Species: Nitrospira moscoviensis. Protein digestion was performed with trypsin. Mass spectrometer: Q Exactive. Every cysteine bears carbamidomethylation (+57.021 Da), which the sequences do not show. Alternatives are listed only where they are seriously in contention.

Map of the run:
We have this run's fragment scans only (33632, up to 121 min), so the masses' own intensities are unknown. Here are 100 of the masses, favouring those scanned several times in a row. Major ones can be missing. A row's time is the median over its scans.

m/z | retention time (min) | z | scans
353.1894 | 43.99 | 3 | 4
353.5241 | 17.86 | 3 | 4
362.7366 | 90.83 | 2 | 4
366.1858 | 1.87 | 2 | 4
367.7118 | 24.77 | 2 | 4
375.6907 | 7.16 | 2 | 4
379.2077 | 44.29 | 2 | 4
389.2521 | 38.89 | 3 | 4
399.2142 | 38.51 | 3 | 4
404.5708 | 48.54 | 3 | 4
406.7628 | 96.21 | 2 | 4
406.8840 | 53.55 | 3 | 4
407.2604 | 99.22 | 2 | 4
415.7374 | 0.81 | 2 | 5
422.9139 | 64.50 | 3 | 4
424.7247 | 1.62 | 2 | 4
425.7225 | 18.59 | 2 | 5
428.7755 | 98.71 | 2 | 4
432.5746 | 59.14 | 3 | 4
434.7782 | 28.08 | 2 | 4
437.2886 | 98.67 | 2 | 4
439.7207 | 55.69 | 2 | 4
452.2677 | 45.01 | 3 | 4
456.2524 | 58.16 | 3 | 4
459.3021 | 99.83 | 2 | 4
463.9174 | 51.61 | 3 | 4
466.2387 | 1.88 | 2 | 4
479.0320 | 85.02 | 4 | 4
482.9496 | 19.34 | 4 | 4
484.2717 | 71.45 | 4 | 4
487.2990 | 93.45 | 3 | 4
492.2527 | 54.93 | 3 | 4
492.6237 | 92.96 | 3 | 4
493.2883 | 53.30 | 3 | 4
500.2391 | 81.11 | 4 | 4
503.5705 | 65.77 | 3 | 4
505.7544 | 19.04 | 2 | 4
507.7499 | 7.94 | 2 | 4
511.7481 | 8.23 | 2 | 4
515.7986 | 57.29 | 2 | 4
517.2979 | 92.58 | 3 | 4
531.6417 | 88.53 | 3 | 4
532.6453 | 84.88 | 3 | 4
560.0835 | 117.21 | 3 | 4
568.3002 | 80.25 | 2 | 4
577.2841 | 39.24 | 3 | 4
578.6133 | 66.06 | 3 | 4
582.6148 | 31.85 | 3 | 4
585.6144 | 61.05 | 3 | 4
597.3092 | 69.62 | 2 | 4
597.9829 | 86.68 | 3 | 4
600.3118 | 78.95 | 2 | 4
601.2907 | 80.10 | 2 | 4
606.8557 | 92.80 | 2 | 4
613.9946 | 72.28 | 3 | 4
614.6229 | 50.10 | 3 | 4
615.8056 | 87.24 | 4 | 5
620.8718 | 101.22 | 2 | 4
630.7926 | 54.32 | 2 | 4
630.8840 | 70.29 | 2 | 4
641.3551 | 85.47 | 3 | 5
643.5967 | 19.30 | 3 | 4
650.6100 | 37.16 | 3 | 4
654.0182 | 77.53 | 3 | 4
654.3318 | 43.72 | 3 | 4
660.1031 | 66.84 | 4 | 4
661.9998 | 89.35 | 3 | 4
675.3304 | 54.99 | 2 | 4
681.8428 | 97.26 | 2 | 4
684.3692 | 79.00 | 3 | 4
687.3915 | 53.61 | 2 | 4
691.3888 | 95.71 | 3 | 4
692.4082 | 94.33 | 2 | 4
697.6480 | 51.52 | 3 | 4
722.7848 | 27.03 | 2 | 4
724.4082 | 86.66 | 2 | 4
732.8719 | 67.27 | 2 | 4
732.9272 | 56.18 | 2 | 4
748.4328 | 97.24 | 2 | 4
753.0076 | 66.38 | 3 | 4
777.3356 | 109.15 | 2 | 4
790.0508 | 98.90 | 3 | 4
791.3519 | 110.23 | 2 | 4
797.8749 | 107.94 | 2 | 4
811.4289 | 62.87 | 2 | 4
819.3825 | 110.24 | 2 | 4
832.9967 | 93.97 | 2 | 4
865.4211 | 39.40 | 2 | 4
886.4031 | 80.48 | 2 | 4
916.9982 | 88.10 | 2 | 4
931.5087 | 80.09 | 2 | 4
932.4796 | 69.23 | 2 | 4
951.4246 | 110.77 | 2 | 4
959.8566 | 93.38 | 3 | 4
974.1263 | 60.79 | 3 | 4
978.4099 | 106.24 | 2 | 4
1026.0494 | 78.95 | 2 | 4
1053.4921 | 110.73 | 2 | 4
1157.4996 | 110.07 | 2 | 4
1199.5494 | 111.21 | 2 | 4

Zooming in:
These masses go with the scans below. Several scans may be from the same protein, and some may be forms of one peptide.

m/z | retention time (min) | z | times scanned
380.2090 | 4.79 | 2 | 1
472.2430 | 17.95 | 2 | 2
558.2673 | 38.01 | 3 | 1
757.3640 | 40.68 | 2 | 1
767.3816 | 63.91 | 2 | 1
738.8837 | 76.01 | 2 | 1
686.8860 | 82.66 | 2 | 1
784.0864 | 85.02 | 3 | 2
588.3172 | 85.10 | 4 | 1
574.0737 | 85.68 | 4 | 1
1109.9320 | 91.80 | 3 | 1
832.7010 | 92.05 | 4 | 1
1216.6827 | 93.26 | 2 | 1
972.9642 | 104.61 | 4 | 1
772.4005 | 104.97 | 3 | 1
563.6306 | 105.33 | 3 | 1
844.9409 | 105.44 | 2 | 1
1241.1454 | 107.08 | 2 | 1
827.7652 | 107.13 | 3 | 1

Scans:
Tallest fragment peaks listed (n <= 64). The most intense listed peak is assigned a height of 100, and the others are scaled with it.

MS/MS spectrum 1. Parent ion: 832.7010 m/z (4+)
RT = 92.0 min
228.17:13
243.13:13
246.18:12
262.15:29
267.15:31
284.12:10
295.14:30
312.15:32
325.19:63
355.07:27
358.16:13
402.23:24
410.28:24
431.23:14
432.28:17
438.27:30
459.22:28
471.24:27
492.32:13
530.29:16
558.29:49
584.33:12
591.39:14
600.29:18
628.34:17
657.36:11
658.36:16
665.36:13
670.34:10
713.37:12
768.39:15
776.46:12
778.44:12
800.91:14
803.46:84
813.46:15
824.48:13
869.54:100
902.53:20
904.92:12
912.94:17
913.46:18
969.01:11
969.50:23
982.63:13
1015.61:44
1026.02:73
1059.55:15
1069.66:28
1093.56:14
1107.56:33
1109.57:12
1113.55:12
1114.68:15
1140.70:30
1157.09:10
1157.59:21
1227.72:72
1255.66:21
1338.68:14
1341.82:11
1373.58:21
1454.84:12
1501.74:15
Ions assigned: y2 +VK = 246.18; y4 +FV = 492.32; y5 +V = 591.39; y7 +PD = 803.46; y7++ = 402.23; y8 +V = 902.53; y9 +I = 1015.61; y10 +V = 1114.68; b4 = 471.24; b5 +L = 584.33; b6 +E = 713.37; b17++ = 969.01; b18++ +N = 1026.02; b19++ +Y = 1107.56; b20++ +V = 1157.09; y2-H2O = 228.17; internal-VPD = 312.15; internal-IED = 358.16; internal-PDVF = 459.22; internal-PDVFV = 558.29; b20++ isotope = 1157.59
Peptide call: IIEDLEPKPGRPFTNTQNYVIVPDVFVVK
Match confidence: 90%
Alternative assignments: none close
Probably mixed in: LPNISASIPQLVATIK (2+, m/z 833.00): b3 = 325.19; y4 = 432.28; b4 = 438.27; y8 = 869.54; y9 = 982.63; y10 = 1069.66; y11 = 1140.70; y12 = 1227.72; y14 = 1454.84

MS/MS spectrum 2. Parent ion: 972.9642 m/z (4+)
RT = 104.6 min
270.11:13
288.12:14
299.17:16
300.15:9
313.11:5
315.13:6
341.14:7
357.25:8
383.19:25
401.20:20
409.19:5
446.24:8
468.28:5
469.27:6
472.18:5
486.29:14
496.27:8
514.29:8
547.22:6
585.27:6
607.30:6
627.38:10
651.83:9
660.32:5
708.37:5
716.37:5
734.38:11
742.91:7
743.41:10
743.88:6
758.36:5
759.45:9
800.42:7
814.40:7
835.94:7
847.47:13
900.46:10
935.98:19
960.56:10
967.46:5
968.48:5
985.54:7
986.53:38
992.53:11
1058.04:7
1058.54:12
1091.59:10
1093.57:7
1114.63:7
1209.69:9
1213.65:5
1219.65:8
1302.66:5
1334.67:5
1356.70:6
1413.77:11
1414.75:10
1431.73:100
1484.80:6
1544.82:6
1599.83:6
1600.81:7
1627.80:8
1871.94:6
Ions assigned: y3 +LPK = 357.25; y7 = 759.45; y10 +FFR = 1209.69; y12 +GF = 1413.77; y13 +A = 1484.80; y13++ = 742.91; y14 +D = 1599.83; y14++ = 800.42; y15++ +A = 835.94; y16++ +E = 900.46; y17++ +A = 935.98; y18++ +L = 992.53; y19++ +M = 1058.04; y20++ +A = 1093.57; b3 +ALN = 299.17; b4 +F = 446.24; b9 = 967.46; internal-DTA-H2O = 270.11; internal-DTA = 288.12; internal-AAGD = 315.13; internal-NFF = 409.19; y13++ isotope = 743.41; y19++ isotope = 1058.54
Peptide call: ALNFFTMAAGDAYNDTAMLAEADAGFFFRPPAHLPK
Match confidence: 90%
Alternative assignments: none close

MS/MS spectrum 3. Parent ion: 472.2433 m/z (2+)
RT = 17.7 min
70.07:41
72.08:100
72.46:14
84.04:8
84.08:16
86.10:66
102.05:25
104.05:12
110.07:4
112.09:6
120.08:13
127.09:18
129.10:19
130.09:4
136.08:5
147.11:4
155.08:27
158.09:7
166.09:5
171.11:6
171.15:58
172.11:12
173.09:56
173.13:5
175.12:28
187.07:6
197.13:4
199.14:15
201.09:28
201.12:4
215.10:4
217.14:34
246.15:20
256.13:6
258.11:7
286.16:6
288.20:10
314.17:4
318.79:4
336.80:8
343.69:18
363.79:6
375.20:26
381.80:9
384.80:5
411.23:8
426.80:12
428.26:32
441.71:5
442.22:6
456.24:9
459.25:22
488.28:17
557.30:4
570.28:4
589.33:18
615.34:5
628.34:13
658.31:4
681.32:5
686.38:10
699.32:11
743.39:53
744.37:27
Ions assigned: y1 +R = 175.12; y2 +A = 246.15; y3 +E = 375.20; y4 +I = 488.28; y5 +T = 589.33; y6 +P = 686.38; y6++ = 343.69; b2 +AE = 201.09; b3 +G = 258.11; y1-NH3 = 158.09; y5-H2O++ = 286.16; a2 = 173.09; internal-GPT = 256.13; imm(P) = 70.07; imm(E-H2O) = 84.04; imm(L/I) = 86.10; imm(E) = 102.05; imm(R-NH3) = 112.09
Peptide call: AEGPTIEAR
Match confidence: 99%
Alternative assignments: none close

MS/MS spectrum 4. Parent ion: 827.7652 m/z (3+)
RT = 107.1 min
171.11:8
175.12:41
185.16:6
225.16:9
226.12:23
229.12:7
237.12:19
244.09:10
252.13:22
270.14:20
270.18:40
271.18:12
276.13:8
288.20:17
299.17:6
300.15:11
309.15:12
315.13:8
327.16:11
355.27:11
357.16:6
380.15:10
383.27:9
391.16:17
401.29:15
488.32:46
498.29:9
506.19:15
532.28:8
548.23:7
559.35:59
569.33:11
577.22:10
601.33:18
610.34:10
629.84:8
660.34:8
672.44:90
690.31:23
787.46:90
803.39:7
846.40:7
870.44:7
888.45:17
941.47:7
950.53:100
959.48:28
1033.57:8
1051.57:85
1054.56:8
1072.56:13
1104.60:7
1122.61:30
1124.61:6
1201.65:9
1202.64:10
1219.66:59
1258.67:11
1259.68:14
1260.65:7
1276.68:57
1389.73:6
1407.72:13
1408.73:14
Ions assigned: y1 +R = 175.12; y2 +L = 288.20; y3 +L = 401.29; y4 +S = 488.32; y5 +A = 559.35; y6 +L = 672.44; y7 +D = 787.46; y8 +Y = 950.53; y9 +T = 1051.57; y10 +A = 1122.61; y11 +P = 1219.66; y11++ = 610.34; y12 +G = 1276.68; y13 +M = 1407.72; b2 +LG = 171.11; b3 +V = 270.18; b4 +I = 383.27; b5 +D = 498.29; b8 +FQD = 888.45; b9 +A = 959.48; b10 +L = 1072.56; y9-H2O = 1033.57; y10-H2O = 1104.60; y11-H2O = 1201.65; y11-NH3 = 1202.64; y11-H2O++ = 601.33; y12-H2O = 1258.67; y12-H2O++ = 629.84; b8-H2O = 870.44; b9-H2O = 941.47; b10-H2O = 1054.56; a4 = 355.27; internal-GPA = 226.12; internal-ID = 229.12; internal-QD = 244.09; internal-PAT-H2O = 252.13; internal-PAT = 270.14; internal-FQ = 276.13; internal-DAL = 300.15; internal-QDA = 315.13; internal-GPAT = 327.16; internal-TYD = 380.15; internal-DFQ = 391.16; internal-DFQD = 506.19; internal-PATYD = 548.23; y12-H2O isotope = 1259.68; y13 isotope = 1408.73
Peptide call: LGVIDFQDALMGPATYDLASLLR at M+2
Match confidence: 99%
Alternative assignments: none close

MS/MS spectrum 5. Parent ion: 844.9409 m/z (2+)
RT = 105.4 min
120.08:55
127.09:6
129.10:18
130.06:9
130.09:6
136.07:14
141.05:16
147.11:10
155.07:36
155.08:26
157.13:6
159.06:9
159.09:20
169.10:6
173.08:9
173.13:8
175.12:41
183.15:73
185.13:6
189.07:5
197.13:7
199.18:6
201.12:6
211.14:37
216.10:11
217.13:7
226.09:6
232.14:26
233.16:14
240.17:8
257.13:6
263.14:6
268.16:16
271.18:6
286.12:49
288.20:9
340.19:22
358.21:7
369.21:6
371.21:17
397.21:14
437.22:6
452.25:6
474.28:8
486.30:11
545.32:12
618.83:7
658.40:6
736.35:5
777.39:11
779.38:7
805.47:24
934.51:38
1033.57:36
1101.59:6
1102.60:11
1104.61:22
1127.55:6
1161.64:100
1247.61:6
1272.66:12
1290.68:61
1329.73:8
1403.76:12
Ions assigned: y1 +R = 175.12; y2 +L = 288.20; y3 +W = 474.28; y4 +A = 545.32; y5 +I = 658.40; y6 +F = 805.47; y7 +E = 934.51; y8 +V = 1033.57; y9 +A = 1104.61; y10 +G = 1161.64; y11 +E = 1290.68; y12 +L = 1403.76; b2 +MG = 189.07; b3 +P = 286.12; y2-NH3 = 271.18; y11-H2O = 1272.66; internal-GP-CO = 127.09; internal-GP = 155.08; internal-IA-CO = 157.13; internal-PL-CO = 183.15; internal-IA = 185.13; internal-PL = 211.14; internal-GPL = 268.16; internal-PLE = 340.19; internal-GPLE = 397.21; imm(F) = 120.08; imm(W) = 159.09
Peptide call: MGPLEGAVEFIAWLR
Match confidence: 99%
Alternative assignments: none close

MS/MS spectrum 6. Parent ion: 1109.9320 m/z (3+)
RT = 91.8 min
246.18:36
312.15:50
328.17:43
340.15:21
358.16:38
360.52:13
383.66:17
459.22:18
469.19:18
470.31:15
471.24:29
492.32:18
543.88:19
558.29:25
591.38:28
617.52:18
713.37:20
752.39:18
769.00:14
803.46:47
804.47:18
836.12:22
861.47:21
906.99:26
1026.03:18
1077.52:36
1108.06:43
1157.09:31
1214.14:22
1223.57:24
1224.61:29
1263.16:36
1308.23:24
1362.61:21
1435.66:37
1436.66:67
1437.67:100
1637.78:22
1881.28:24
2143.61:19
Same neutral mass as scan 1, in a different charge state and at about the same time. The peaks in common include scan 1's b4, b6, b18++, b20++, y2, y4, y5 and y7.
Ions assigned: y2 +VK = 246.18; y4 +FV = 492.32; y5 +V = 591.38; y7 +PD = 803.46; y23++ = 1308.23; b4 = 471.24; b6 +LE = 713.37; b18++ = 1026.03; b20++ +YV = 1157.09; b22++ +IV = 1263.16; internal-VPD = 312.15; internal-IED-H2O = 340.15; internal-IED = 358.16; internal-PDVF = 459.22
Peptide call: IIEDLEPKPGRPFTNTQNYVIVPDVFVVK
Match confidence: 90%
Alternative assignments: none close

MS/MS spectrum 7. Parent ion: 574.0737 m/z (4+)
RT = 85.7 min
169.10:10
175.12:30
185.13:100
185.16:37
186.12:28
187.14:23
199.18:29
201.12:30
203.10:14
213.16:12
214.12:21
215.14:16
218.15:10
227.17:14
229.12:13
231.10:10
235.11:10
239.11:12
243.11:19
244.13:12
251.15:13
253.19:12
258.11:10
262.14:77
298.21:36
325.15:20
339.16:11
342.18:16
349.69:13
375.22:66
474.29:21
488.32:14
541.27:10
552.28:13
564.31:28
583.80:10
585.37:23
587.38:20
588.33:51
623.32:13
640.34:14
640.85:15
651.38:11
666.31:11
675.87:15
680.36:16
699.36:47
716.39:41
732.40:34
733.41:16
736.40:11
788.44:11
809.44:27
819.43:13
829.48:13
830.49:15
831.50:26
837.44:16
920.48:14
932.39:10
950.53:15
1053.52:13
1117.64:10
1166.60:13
Ions assigned: y2 +DK = 262.14; y3 +I = 375.22; y4 +V = 474.29; y5 +N = 588.33; y6 +Q = 716.39; y7 +I = 829.48; b2 +LA = 185.13; b3 +I = 298.21; b13++ = 732.40; y2-H2O = 244.13; y6-NH3 = 699.36; y6-H2O++ = 349.69; b17-H2O++ = 950.53; internal-QNV = 342.18
Peptide call: LAILDEHKLTITDIQNVIDK at M+1
Match confidence: 90%
Alternative assignments: none close

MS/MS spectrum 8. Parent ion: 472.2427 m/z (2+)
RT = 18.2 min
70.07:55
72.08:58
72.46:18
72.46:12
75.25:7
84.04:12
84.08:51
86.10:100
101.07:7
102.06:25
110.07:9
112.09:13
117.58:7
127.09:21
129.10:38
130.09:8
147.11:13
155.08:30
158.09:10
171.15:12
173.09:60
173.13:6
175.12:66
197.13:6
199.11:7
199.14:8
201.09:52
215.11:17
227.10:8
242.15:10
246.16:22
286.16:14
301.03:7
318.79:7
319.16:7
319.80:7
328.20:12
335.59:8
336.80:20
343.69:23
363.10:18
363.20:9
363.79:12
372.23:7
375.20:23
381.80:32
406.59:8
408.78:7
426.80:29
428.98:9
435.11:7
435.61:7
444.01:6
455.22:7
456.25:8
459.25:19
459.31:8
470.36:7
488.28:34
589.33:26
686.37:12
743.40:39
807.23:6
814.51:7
Same precursor as scan 3 and at about the same time. Shared peaks include scan 3's b2, y1, y2, y3, y4, y5, y6 and y6++.
Ions assigned: y1 +R = 175.12; y2 +A = 246.16; y3 +E = 375.20; y4 +I = 488.28; y5 +T = 589.33; y6 +P = 686.37; y6++ = 343.69; y7 +G = 743.40; b2 +AE = 201.09; y1-NH3 = 158.09; y5-H2O++ = 286.16; y7-H2O++ = 363.20; a2 = 173.09; internal-GP-CO = 127.09; internal-GP = 155.08; internal-PT = 199.11; imm(P) = 70.07; imm(E-H2O) = 84.04; imm(L/I) = 86.10; imm(E) = 102.06; imm(R-NH3) = 112.09
Peptide call: AEGPTIEAR
Match confidence: 99%
Alternative assignments: none close

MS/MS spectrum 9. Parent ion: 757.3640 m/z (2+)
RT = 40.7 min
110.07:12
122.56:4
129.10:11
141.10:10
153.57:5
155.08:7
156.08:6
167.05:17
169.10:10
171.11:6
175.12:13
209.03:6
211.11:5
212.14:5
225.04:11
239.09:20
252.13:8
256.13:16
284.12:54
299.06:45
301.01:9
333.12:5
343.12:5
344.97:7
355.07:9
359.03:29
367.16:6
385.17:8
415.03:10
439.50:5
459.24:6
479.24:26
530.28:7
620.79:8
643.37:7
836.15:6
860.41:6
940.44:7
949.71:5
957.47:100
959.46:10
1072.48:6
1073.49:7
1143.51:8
Ions assigned: y1 +R = 175.12; y3 +FH = 459.24; y4 +A = 530.28; y5 +L = 643.37; y7 +GC = 860.41; y8 +P = 957.47; y8++ = 479.24; y9 +D = 1072.48; y10 +A = 1143.51; y11++ +P = 620.79; y8-NH3 = 940.44; b2-H2O = 155.08; b3-H2O = 256.13; internal-PAD = 284.12; internal-TPAD = 385.17; imm(H) = 110.07
Peptide call: ATTPADPGCLAFHR
Match confidence: 99%
Alternative assignments: none close

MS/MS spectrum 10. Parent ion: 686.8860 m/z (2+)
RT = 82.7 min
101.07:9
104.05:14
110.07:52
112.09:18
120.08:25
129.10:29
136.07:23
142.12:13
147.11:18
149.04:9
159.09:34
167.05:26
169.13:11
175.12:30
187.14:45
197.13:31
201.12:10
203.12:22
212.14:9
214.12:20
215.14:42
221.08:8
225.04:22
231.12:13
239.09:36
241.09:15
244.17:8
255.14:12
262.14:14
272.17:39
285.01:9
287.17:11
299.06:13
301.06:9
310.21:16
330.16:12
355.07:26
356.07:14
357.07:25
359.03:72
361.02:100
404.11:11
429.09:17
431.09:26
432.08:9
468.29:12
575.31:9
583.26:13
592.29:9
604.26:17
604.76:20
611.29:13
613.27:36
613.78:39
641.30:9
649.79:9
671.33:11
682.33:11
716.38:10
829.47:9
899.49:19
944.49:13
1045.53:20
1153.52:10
Ions assigned: y1 +K = 147.11; y2 +D = 262.14; y6 = 716.38; y7 +I = 829.47; y8 +D = 944.49; y9 +T = 1045.53; b2 +LT = 215.14; b8 = 899.49; y1-H2O = 129.10; b2-H2O = 197.13; b3-H2O = 310.21; a2 = 187.14; imm(Q) = 101.07
Peptide call: LTITDIQNVIDK
Match confidence: 99%
Alternative assignments: none close

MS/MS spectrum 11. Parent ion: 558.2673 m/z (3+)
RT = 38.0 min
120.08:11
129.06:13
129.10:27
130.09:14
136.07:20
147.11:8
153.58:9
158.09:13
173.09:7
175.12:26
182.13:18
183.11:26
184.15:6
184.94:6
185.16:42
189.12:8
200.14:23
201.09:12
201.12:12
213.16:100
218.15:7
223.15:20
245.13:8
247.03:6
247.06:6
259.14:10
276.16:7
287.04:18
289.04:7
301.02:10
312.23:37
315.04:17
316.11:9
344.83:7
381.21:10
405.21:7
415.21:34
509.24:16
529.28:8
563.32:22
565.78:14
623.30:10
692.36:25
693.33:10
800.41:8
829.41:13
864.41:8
Ions assigned: y1 +R = 175.12; y5 = 563.32; y6 +E = 692.36; y7 +H = 829.41; y7++ = 415.21; y9++ +GM = 509.24; y10++ +I = 565.78; y11++ +D = 623.30; y1-NH3 = 158.09; y2-NH3 = 245.13; a2 = 200.14; internal-AED = 316.11
Peptide call: QVAEDIGMHESTISR
Match confidence: 99%
Alternative assignments: none close

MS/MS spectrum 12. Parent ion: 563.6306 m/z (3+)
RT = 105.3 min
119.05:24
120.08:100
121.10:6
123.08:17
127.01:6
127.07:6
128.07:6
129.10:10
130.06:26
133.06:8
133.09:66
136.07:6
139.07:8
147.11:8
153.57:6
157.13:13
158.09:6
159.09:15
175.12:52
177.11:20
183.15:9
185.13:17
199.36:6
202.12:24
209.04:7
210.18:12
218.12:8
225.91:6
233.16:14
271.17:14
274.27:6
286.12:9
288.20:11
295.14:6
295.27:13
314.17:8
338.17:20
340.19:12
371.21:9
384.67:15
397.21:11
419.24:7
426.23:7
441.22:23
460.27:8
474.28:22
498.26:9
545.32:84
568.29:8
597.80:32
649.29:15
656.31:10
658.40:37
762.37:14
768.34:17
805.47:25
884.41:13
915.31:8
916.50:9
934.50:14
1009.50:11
Same neutral mass as scan 5, in a different charge state and at about the same time. Recurring here: that scan's b3, y1, y2, y3, y4, y5, y6 and y7.
Ions assigned: y1 +R = 175.12; y2 +L = 288.20; y3 +W = 474.28; y4 +A = 545.32; y5 +I = 658.40; y6 +F = 805.47; y7 +E = 934.50; b3 +MGP = 286.12; b7 = 656.31; b9 +VE = 884.41; y1-NH3 = 158.09; y2-NH3 = 271.17; y7-H2O = 916.50; internal-IA-CO = 157.13; internal-IA = 185.13; internal-PLE = 340.19; internal-IAW = 371.21; internal-GPLE = 397.21; imm(F) = 120.08; imm(W) = 159.09
Peptide call: MGPLEGAVEFIAWLR
Match confidence: 99%
Alternative assignments: none close

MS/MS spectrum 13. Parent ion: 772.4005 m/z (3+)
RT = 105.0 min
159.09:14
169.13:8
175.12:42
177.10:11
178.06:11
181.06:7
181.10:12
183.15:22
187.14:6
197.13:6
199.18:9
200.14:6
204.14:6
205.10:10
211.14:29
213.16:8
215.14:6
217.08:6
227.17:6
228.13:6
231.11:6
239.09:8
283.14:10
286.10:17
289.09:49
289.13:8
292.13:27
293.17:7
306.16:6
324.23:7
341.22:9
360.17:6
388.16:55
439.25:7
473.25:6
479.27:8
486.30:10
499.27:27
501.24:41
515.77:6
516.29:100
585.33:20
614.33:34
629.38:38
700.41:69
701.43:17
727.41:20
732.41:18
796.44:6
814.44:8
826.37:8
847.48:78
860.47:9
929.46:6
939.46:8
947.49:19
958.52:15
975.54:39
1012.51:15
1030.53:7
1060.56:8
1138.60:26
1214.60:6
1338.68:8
Ions assigned: y1 +R = 175.12; y2 +M = 306.16; y4 +PL = 516.29; y5 +L = 629.38; y6 +A = 700.41; y7 +F = 847.48; y8 +Q = 975.54; y9 +Y = 1138.60; b2 +CQ = 289.09; b3 +V = 388.16; b4 +I = 501.24; b5 +I = 614.33; b6 +L = 727.41; b7 +S = 814.44; b8 +D = 929.46; b9 +T = 1030.53; y2-NH3 = 289.13; y4-NH3 = 499.27; y8-NH3 = 958.52; b7-H2O = 796.44; b9-H2O = 1012.51; a3 = 360.17; a4 = 473.25; internal-LP-CO = 183.15; internal-II-CO = 199.18; internal-QV-CO = 200.14; internal-LP = 211.14; internal-VI = 213.16; internal-DT = 217.08; internal-II = 227.17; internal-QV = 228.13; internal-YQ = 292.13; internal-LPL = 324.23; internal-QVI = 341.22
Peptide call: CQVIILSDTFYQFALPLMR
Match confidence: 99%
Alternative assignments: none close

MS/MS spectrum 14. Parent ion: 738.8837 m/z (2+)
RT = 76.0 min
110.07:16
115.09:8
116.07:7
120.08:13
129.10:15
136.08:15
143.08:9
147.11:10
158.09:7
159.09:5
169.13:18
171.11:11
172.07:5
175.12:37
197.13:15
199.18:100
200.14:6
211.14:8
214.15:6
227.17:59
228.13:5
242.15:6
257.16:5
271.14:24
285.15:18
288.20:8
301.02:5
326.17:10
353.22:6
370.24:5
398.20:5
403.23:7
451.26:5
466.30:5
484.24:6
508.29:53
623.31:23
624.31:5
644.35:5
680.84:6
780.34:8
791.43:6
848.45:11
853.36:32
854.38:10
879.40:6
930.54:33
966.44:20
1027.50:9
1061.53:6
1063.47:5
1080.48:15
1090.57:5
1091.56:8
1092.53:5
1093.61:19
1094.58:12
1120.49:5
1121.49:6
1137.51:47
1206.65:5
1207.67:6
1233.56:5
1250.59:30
Ions assigned: y1 +R = 175.12; y2 +L = 288.20; y3 +Y = 451.26; y4 +G = 508.29; y5 +D = 623.31; y7 +DD = 853.36; y8 +L = 966.44; y9 +N = 1080.48; y10 +G = 1137.51; y11 +I = 1250.59; b2 +LI = 227.17; y1-NH3 = 158.09; y9-NH3 = 1063.47; y10-NH3 = 1120.49; y11-NH3 = 1233.56; a2 = 199.18; internal-IG = 171.11; internal-GN = 172.07; internal-NL-CO = 200.14; internal-NL = 228.13; internal-IGN = 285.15; imm(Y) = 136.08; y10-NH3 isotope = 1121.49
Peptide call: LIIGNLDDDGYLR
Match confidence: 99%
Alternative assignments: none close

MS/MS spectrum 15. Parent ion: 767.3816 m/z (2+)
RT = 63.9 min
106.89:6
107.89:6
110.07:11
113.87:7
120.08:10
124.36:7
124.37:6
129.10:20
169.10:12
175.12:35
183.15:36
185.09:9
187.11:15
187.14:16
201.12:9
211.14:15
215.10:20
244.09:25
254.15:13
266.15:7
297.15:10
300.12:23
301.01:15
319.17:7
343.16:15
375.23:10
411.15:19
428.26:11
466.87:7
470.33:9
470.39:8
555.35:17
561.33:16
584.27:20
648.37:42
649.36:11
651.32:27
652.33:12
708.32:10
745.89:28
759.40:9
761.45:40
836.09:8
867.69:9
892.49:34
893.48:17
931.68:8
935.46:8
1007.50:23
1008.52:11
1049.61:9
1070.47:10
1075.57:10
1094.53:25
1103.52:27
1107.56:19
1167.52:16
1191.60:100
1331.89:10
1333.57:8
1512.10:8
Ions assigned: y1 +R = 175.12; y3 +TV = 375.23; y5 +SV = 561.33; y6 +S = 648.37; y7 +L = 761.45; y8 +M = 892.49; y11 +PSD = 1191.60; b2 +VD = 215.10; b3 +Q = 343.16; y12-H2O++ = 651.32; a2 = 187.11; internal-PSD = 300.12
Peptide call: VDQPSDMLSSVTVR
Match confidence: 99%
Alternative assignments: none close

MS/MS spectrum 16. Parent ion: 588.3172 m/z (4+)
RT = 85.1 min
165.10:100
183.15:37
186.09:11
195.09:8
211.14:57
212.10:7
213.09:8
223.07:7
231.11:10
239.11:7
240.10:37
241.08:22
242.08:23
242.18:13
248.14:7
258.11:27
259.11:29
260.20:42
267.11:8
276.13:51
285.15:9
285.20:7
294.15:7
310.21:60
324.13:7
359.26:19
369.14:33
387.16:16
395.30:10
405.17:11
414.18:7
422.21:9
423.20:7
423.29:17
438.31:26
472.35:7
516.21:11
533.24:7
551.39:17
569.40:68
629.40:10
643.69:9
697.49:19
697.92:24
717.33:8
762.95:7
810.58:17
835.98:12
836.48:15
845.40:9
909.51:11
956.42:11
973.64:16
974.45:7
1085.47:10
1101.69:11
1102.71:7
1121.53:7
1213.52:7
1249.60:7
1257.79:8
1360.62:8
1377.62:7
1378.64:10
Ions assigned: y2 +LK = 260.20; y3 +V = 359.26; y4 +L = 472.35; y5 +P = 569.40; y5++ = 285.20; y6 +K = 697.49; y7 +L = 810.58; y8 +Y = 973.64; y9 +Q = 1101.69; y11 +GV = 1257.79; y11++ = 629.40; y12++ +H = 697.92; y14++ +FE = 835.98; y15++ +F = 909.51; b2 +FQ = 276.13; b3 +E = 405.17; b4 +Q = 533.24; b7 +FFE = 956.42; b11 = 1377.62; y2-H2O = 242.18; b2-NH3 = 259.11; b3-H2O = 387.16; b4-NH3 = 516.21; a2 = 248.14; internal-GVQ = 285.15; internal-HGV = 294.15; internal-PLV = 310.21; internal-EHG = 324.13; internal-FEH = 414.18; internal-HGVQ = 422.21; internal-QFF = 423.20; internal-PLVL = 423.29; internal-KPLV = 438.31; y14++ isotope = 836.48
Peptide call: FQEQFFEHGVQYLKPLVLK
Match confidence: 99%
Alternative assignments: none close

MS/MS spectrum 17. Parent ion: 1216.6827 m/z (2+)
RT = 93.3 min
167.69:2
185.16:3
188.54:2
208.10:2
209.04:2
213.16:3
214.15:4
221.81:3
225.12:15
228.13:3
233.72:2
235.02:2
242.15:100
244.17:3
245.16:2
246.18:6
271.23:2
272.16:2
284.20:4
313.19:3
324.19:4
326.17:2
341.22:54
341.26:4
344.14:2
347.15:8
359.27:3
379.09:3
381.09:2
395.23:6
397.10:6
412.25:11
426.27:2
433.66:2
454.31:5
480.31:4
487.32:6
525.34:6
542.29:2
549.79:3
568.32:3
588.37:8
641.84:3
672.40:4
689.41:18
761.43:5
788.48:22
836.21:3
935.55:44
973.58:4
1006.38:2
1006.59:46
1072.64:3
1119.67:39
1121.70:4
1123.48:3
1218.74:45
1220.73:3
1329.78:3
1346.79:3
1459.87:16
Ions assigned: none
Peptide call: unidentified

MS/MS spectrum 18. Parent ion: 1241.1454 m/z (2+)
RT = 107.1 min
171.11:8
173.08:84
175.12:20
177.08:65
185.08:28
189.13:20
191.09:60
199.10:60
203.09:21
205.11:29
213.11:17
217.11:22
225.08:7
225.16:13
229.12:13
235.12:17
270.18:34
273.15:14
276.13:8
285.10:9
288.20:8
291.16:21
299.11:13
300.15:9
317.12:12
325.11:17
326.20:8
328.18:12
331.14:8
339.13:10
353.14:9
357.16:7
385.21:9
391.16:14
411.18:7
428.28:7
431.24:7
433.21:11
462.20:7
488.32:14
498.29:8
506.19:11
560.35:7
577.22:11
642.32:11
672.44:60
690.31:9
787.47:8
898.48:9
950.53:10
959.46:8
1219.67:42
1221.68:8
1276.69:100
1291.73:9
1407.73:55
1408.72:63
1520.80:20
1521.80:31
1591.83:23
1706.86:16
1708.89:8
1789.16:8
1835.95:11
Ions assigned: y1 +R = 175.12; y2 +L = 288.20; y4 +SL = 488.32; y6 +LA = 672.44; y7 +D = 787.47; y8 +Y = 950.53; y11 +PAT = 1219.67; y12 +G = 1276.69; y13 +M = 1407.73; y14 +L = 1520.80; y15 +A = 1591.83; y16 +D = 1706.86; b2 +LG = 171.11; b3 +V = 270.18; b5 +ID = 498.29; b9 = 959.46; internal-DAL = 300.15; internal-VID = 328.18; internal-MGPA = 357.16; internal-GVID = 385.21; internal-DFQ = 391.16; internal-PATY = 433.21; internal-DFQD = 506.19; y13 isotope = 1408.72; y14 isotope = 1521.80
Peptide call: LGVIDFQDALMGPATYDLASLLR at M+2
Match confidence: 99%
Alternative assignments: none close

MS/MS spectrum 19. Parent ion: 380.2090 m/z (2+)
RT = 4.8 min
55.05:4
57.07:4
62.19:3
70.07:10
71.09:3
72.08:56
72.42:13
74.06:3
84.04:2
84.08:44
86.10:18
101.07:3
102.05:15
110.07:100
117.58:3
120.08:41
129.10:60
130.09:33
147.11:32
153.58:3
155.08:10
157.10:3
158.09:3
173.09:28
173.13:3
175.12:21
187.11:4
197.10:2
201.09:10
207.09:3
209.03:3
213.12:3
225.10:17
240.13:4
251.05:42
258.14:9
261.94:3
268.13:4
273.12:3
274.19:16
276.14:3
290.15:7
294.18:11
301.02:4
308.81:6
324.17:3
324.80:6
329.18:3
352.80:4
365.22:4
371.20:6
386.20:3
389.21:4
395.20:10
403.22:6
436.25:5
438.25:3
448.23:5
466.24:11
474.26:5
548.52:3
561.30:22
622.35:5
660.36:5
Ions assigned: y1 +K = 147.11; y2 +F = 294.18; y3 +A = 365.22; y4 +A = 436.25; y6 +SV = 622.35; b2 +HS = 225.10; b3 +V = 324.17; b4 +A = 395.20; b5 +A = 466.24; y1-H2O = 129.10; y1-NH3 = 130.09; b2-H2O = 207.09; b5-H2O = 448.23; a2 = 197.10; a5 = 438.25; parent-H2O++ = 371.20; internal-SV = 187.11; internal-SVA-H2O = 240.13; internal-SVA = 258.14; internal-AAF = 290.15; internal-SVAA = 329.18; internal-VAAF = 389.21; imm(V) = 72.08; imm(K-NH3) = 84.08; imm(H) = 110.07; imm(F) = 120.08
Peptide call: HSVAAFK
Match confidence: 99%
Alternative assignments: none close

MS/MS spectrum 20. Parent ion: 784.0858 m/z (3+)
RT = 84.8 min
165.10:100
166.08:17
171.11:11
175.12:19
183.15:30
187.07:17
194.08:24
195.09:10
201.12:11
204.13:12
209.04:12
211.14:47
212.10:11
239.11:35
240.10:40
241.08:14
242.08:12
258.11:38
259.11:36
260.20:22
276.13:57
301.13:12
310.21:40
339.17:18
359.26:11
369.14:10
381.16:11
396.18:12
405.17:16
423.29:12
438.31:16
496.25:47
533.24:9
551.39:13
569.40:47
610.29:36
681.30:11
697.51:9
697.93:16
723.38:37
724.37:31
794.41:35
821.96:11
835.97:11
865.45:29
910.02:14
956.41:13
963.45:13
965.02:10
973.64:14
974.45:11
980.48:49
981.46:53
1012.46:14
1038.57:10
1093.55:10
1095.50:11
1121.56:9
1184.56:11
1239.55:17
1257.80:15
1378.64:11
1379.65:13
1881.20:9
Same neutral mass as scan 16, in a different charge state and at about the same time. The peaks in common include scan 16's y2, y3, y5, y6, y8, y11, y12++ and y14++.
Ions assigned: y2 +LK = 260.20; y3 +V = 359.26; y5 +PL = 569.40; y6 +K = 697.51; y8 +YL = 973.64; y11 +GVQ = 1257.80; y12++ +H = 697.93; y14++ +FE = 835.97; b2 +FQ = 276.13; b3 +E = 405.17; b4 +Q = 533.24; b7 +FFE = 956.41; y16-NH3++ = 965.02; b2-NH3 = 259.11; internal-PLV = 310.21; internal-PLVL = 423.29; internal-KPLV = 438.31
Peptide call: FQEQFFEHGVQYLKPLVLK
Match confidence: 99%
Alternative assignments: none close

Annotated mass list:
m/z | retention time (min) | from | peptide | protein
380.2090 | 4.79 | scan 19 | HSVAAFK | thrH
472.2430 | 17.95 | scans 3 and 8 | AEGPTIEAR | Putative Phosphotransferase (A0A0K2GHM3)
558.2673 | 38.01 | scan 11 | QVAEDIGMHESTISR | rpoN
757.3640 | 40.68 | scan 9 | ATTPADPGCLAFHR | Putative Phosphotransferase (A0A0K2GHM3)
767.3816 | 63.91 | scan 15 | VDQPSDMLSSVTVR | rpoN
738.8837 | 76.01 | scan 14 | LIIGNLDDDGYLR | rpoN
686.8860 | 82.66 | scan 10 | LTITDIQNVIDK | thrH
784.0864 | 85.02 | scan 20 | FQEQFFEHGVQYLKPLVLK | rpoN
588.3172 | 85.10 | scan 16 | FQEQFFEHGVQYLKPLVLK | rpoN
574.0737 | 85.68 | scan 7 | LAILDEHKLTITDIQNVIDK at M+1 | thrH
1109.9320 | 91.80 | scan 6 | IIEDLEPKPGRPFTNTQNYVIVPDVFVVK | rpoN
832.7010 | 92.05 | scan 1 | IIEDLEPKPGRPFTNTQNYVIVPDVFVVK | rpoN
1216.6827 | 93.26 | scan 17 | unknown | -
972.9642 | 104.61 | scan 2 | ALNFFTMAAGDAYNDTAMLAEADAGFFFRPPAHLPK | thrH
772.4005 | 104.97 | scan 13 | CQVIILSDTFYQFALPLMR | thrH
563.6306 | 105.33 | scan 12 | MGPLEGAVEFIAWLR | thrH
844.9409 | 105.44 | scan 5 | MGPLEGAVEFIAWLR | thrH
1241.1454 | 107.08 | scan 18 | LGVIDFQDALMGPATYDLASLLR at M+2 | Putative Phosphotransferase (A0A0K2GHM3)
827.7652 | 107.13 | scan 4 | LGVIDFQDALMGPATYDLASLLR at M+2 | Putative Phosphotransferase (A0A0K2GHM3)

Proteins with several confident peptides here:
- Scans 1, 6, 11, 14, 15, 16 and 20: 5 peptides of RNA polymerase, sigma-54 (Sigma N) factor (rpoN, A0A0K2G9L8). These scans cover residues 157-169, 273-301, 373-406 and 433-446 of its 502 residues.
- Scans 2, 5, 7, 10, 12, 13 and 19: 6 peptides of phosphoserine phosphatase (thrH, A0A0K2GIK2). These scans cover residues 50-84, 87-105 and 138-180 of its 205 residues.
- Scans 3, 4, 8, 9 and 18: 3 peptides of Putative Phosphotransferase (NITMOv2_3741, A0A0K2GHM3). These scans cover residues 137-145, 160-173 and 243-265 of its 367 residues.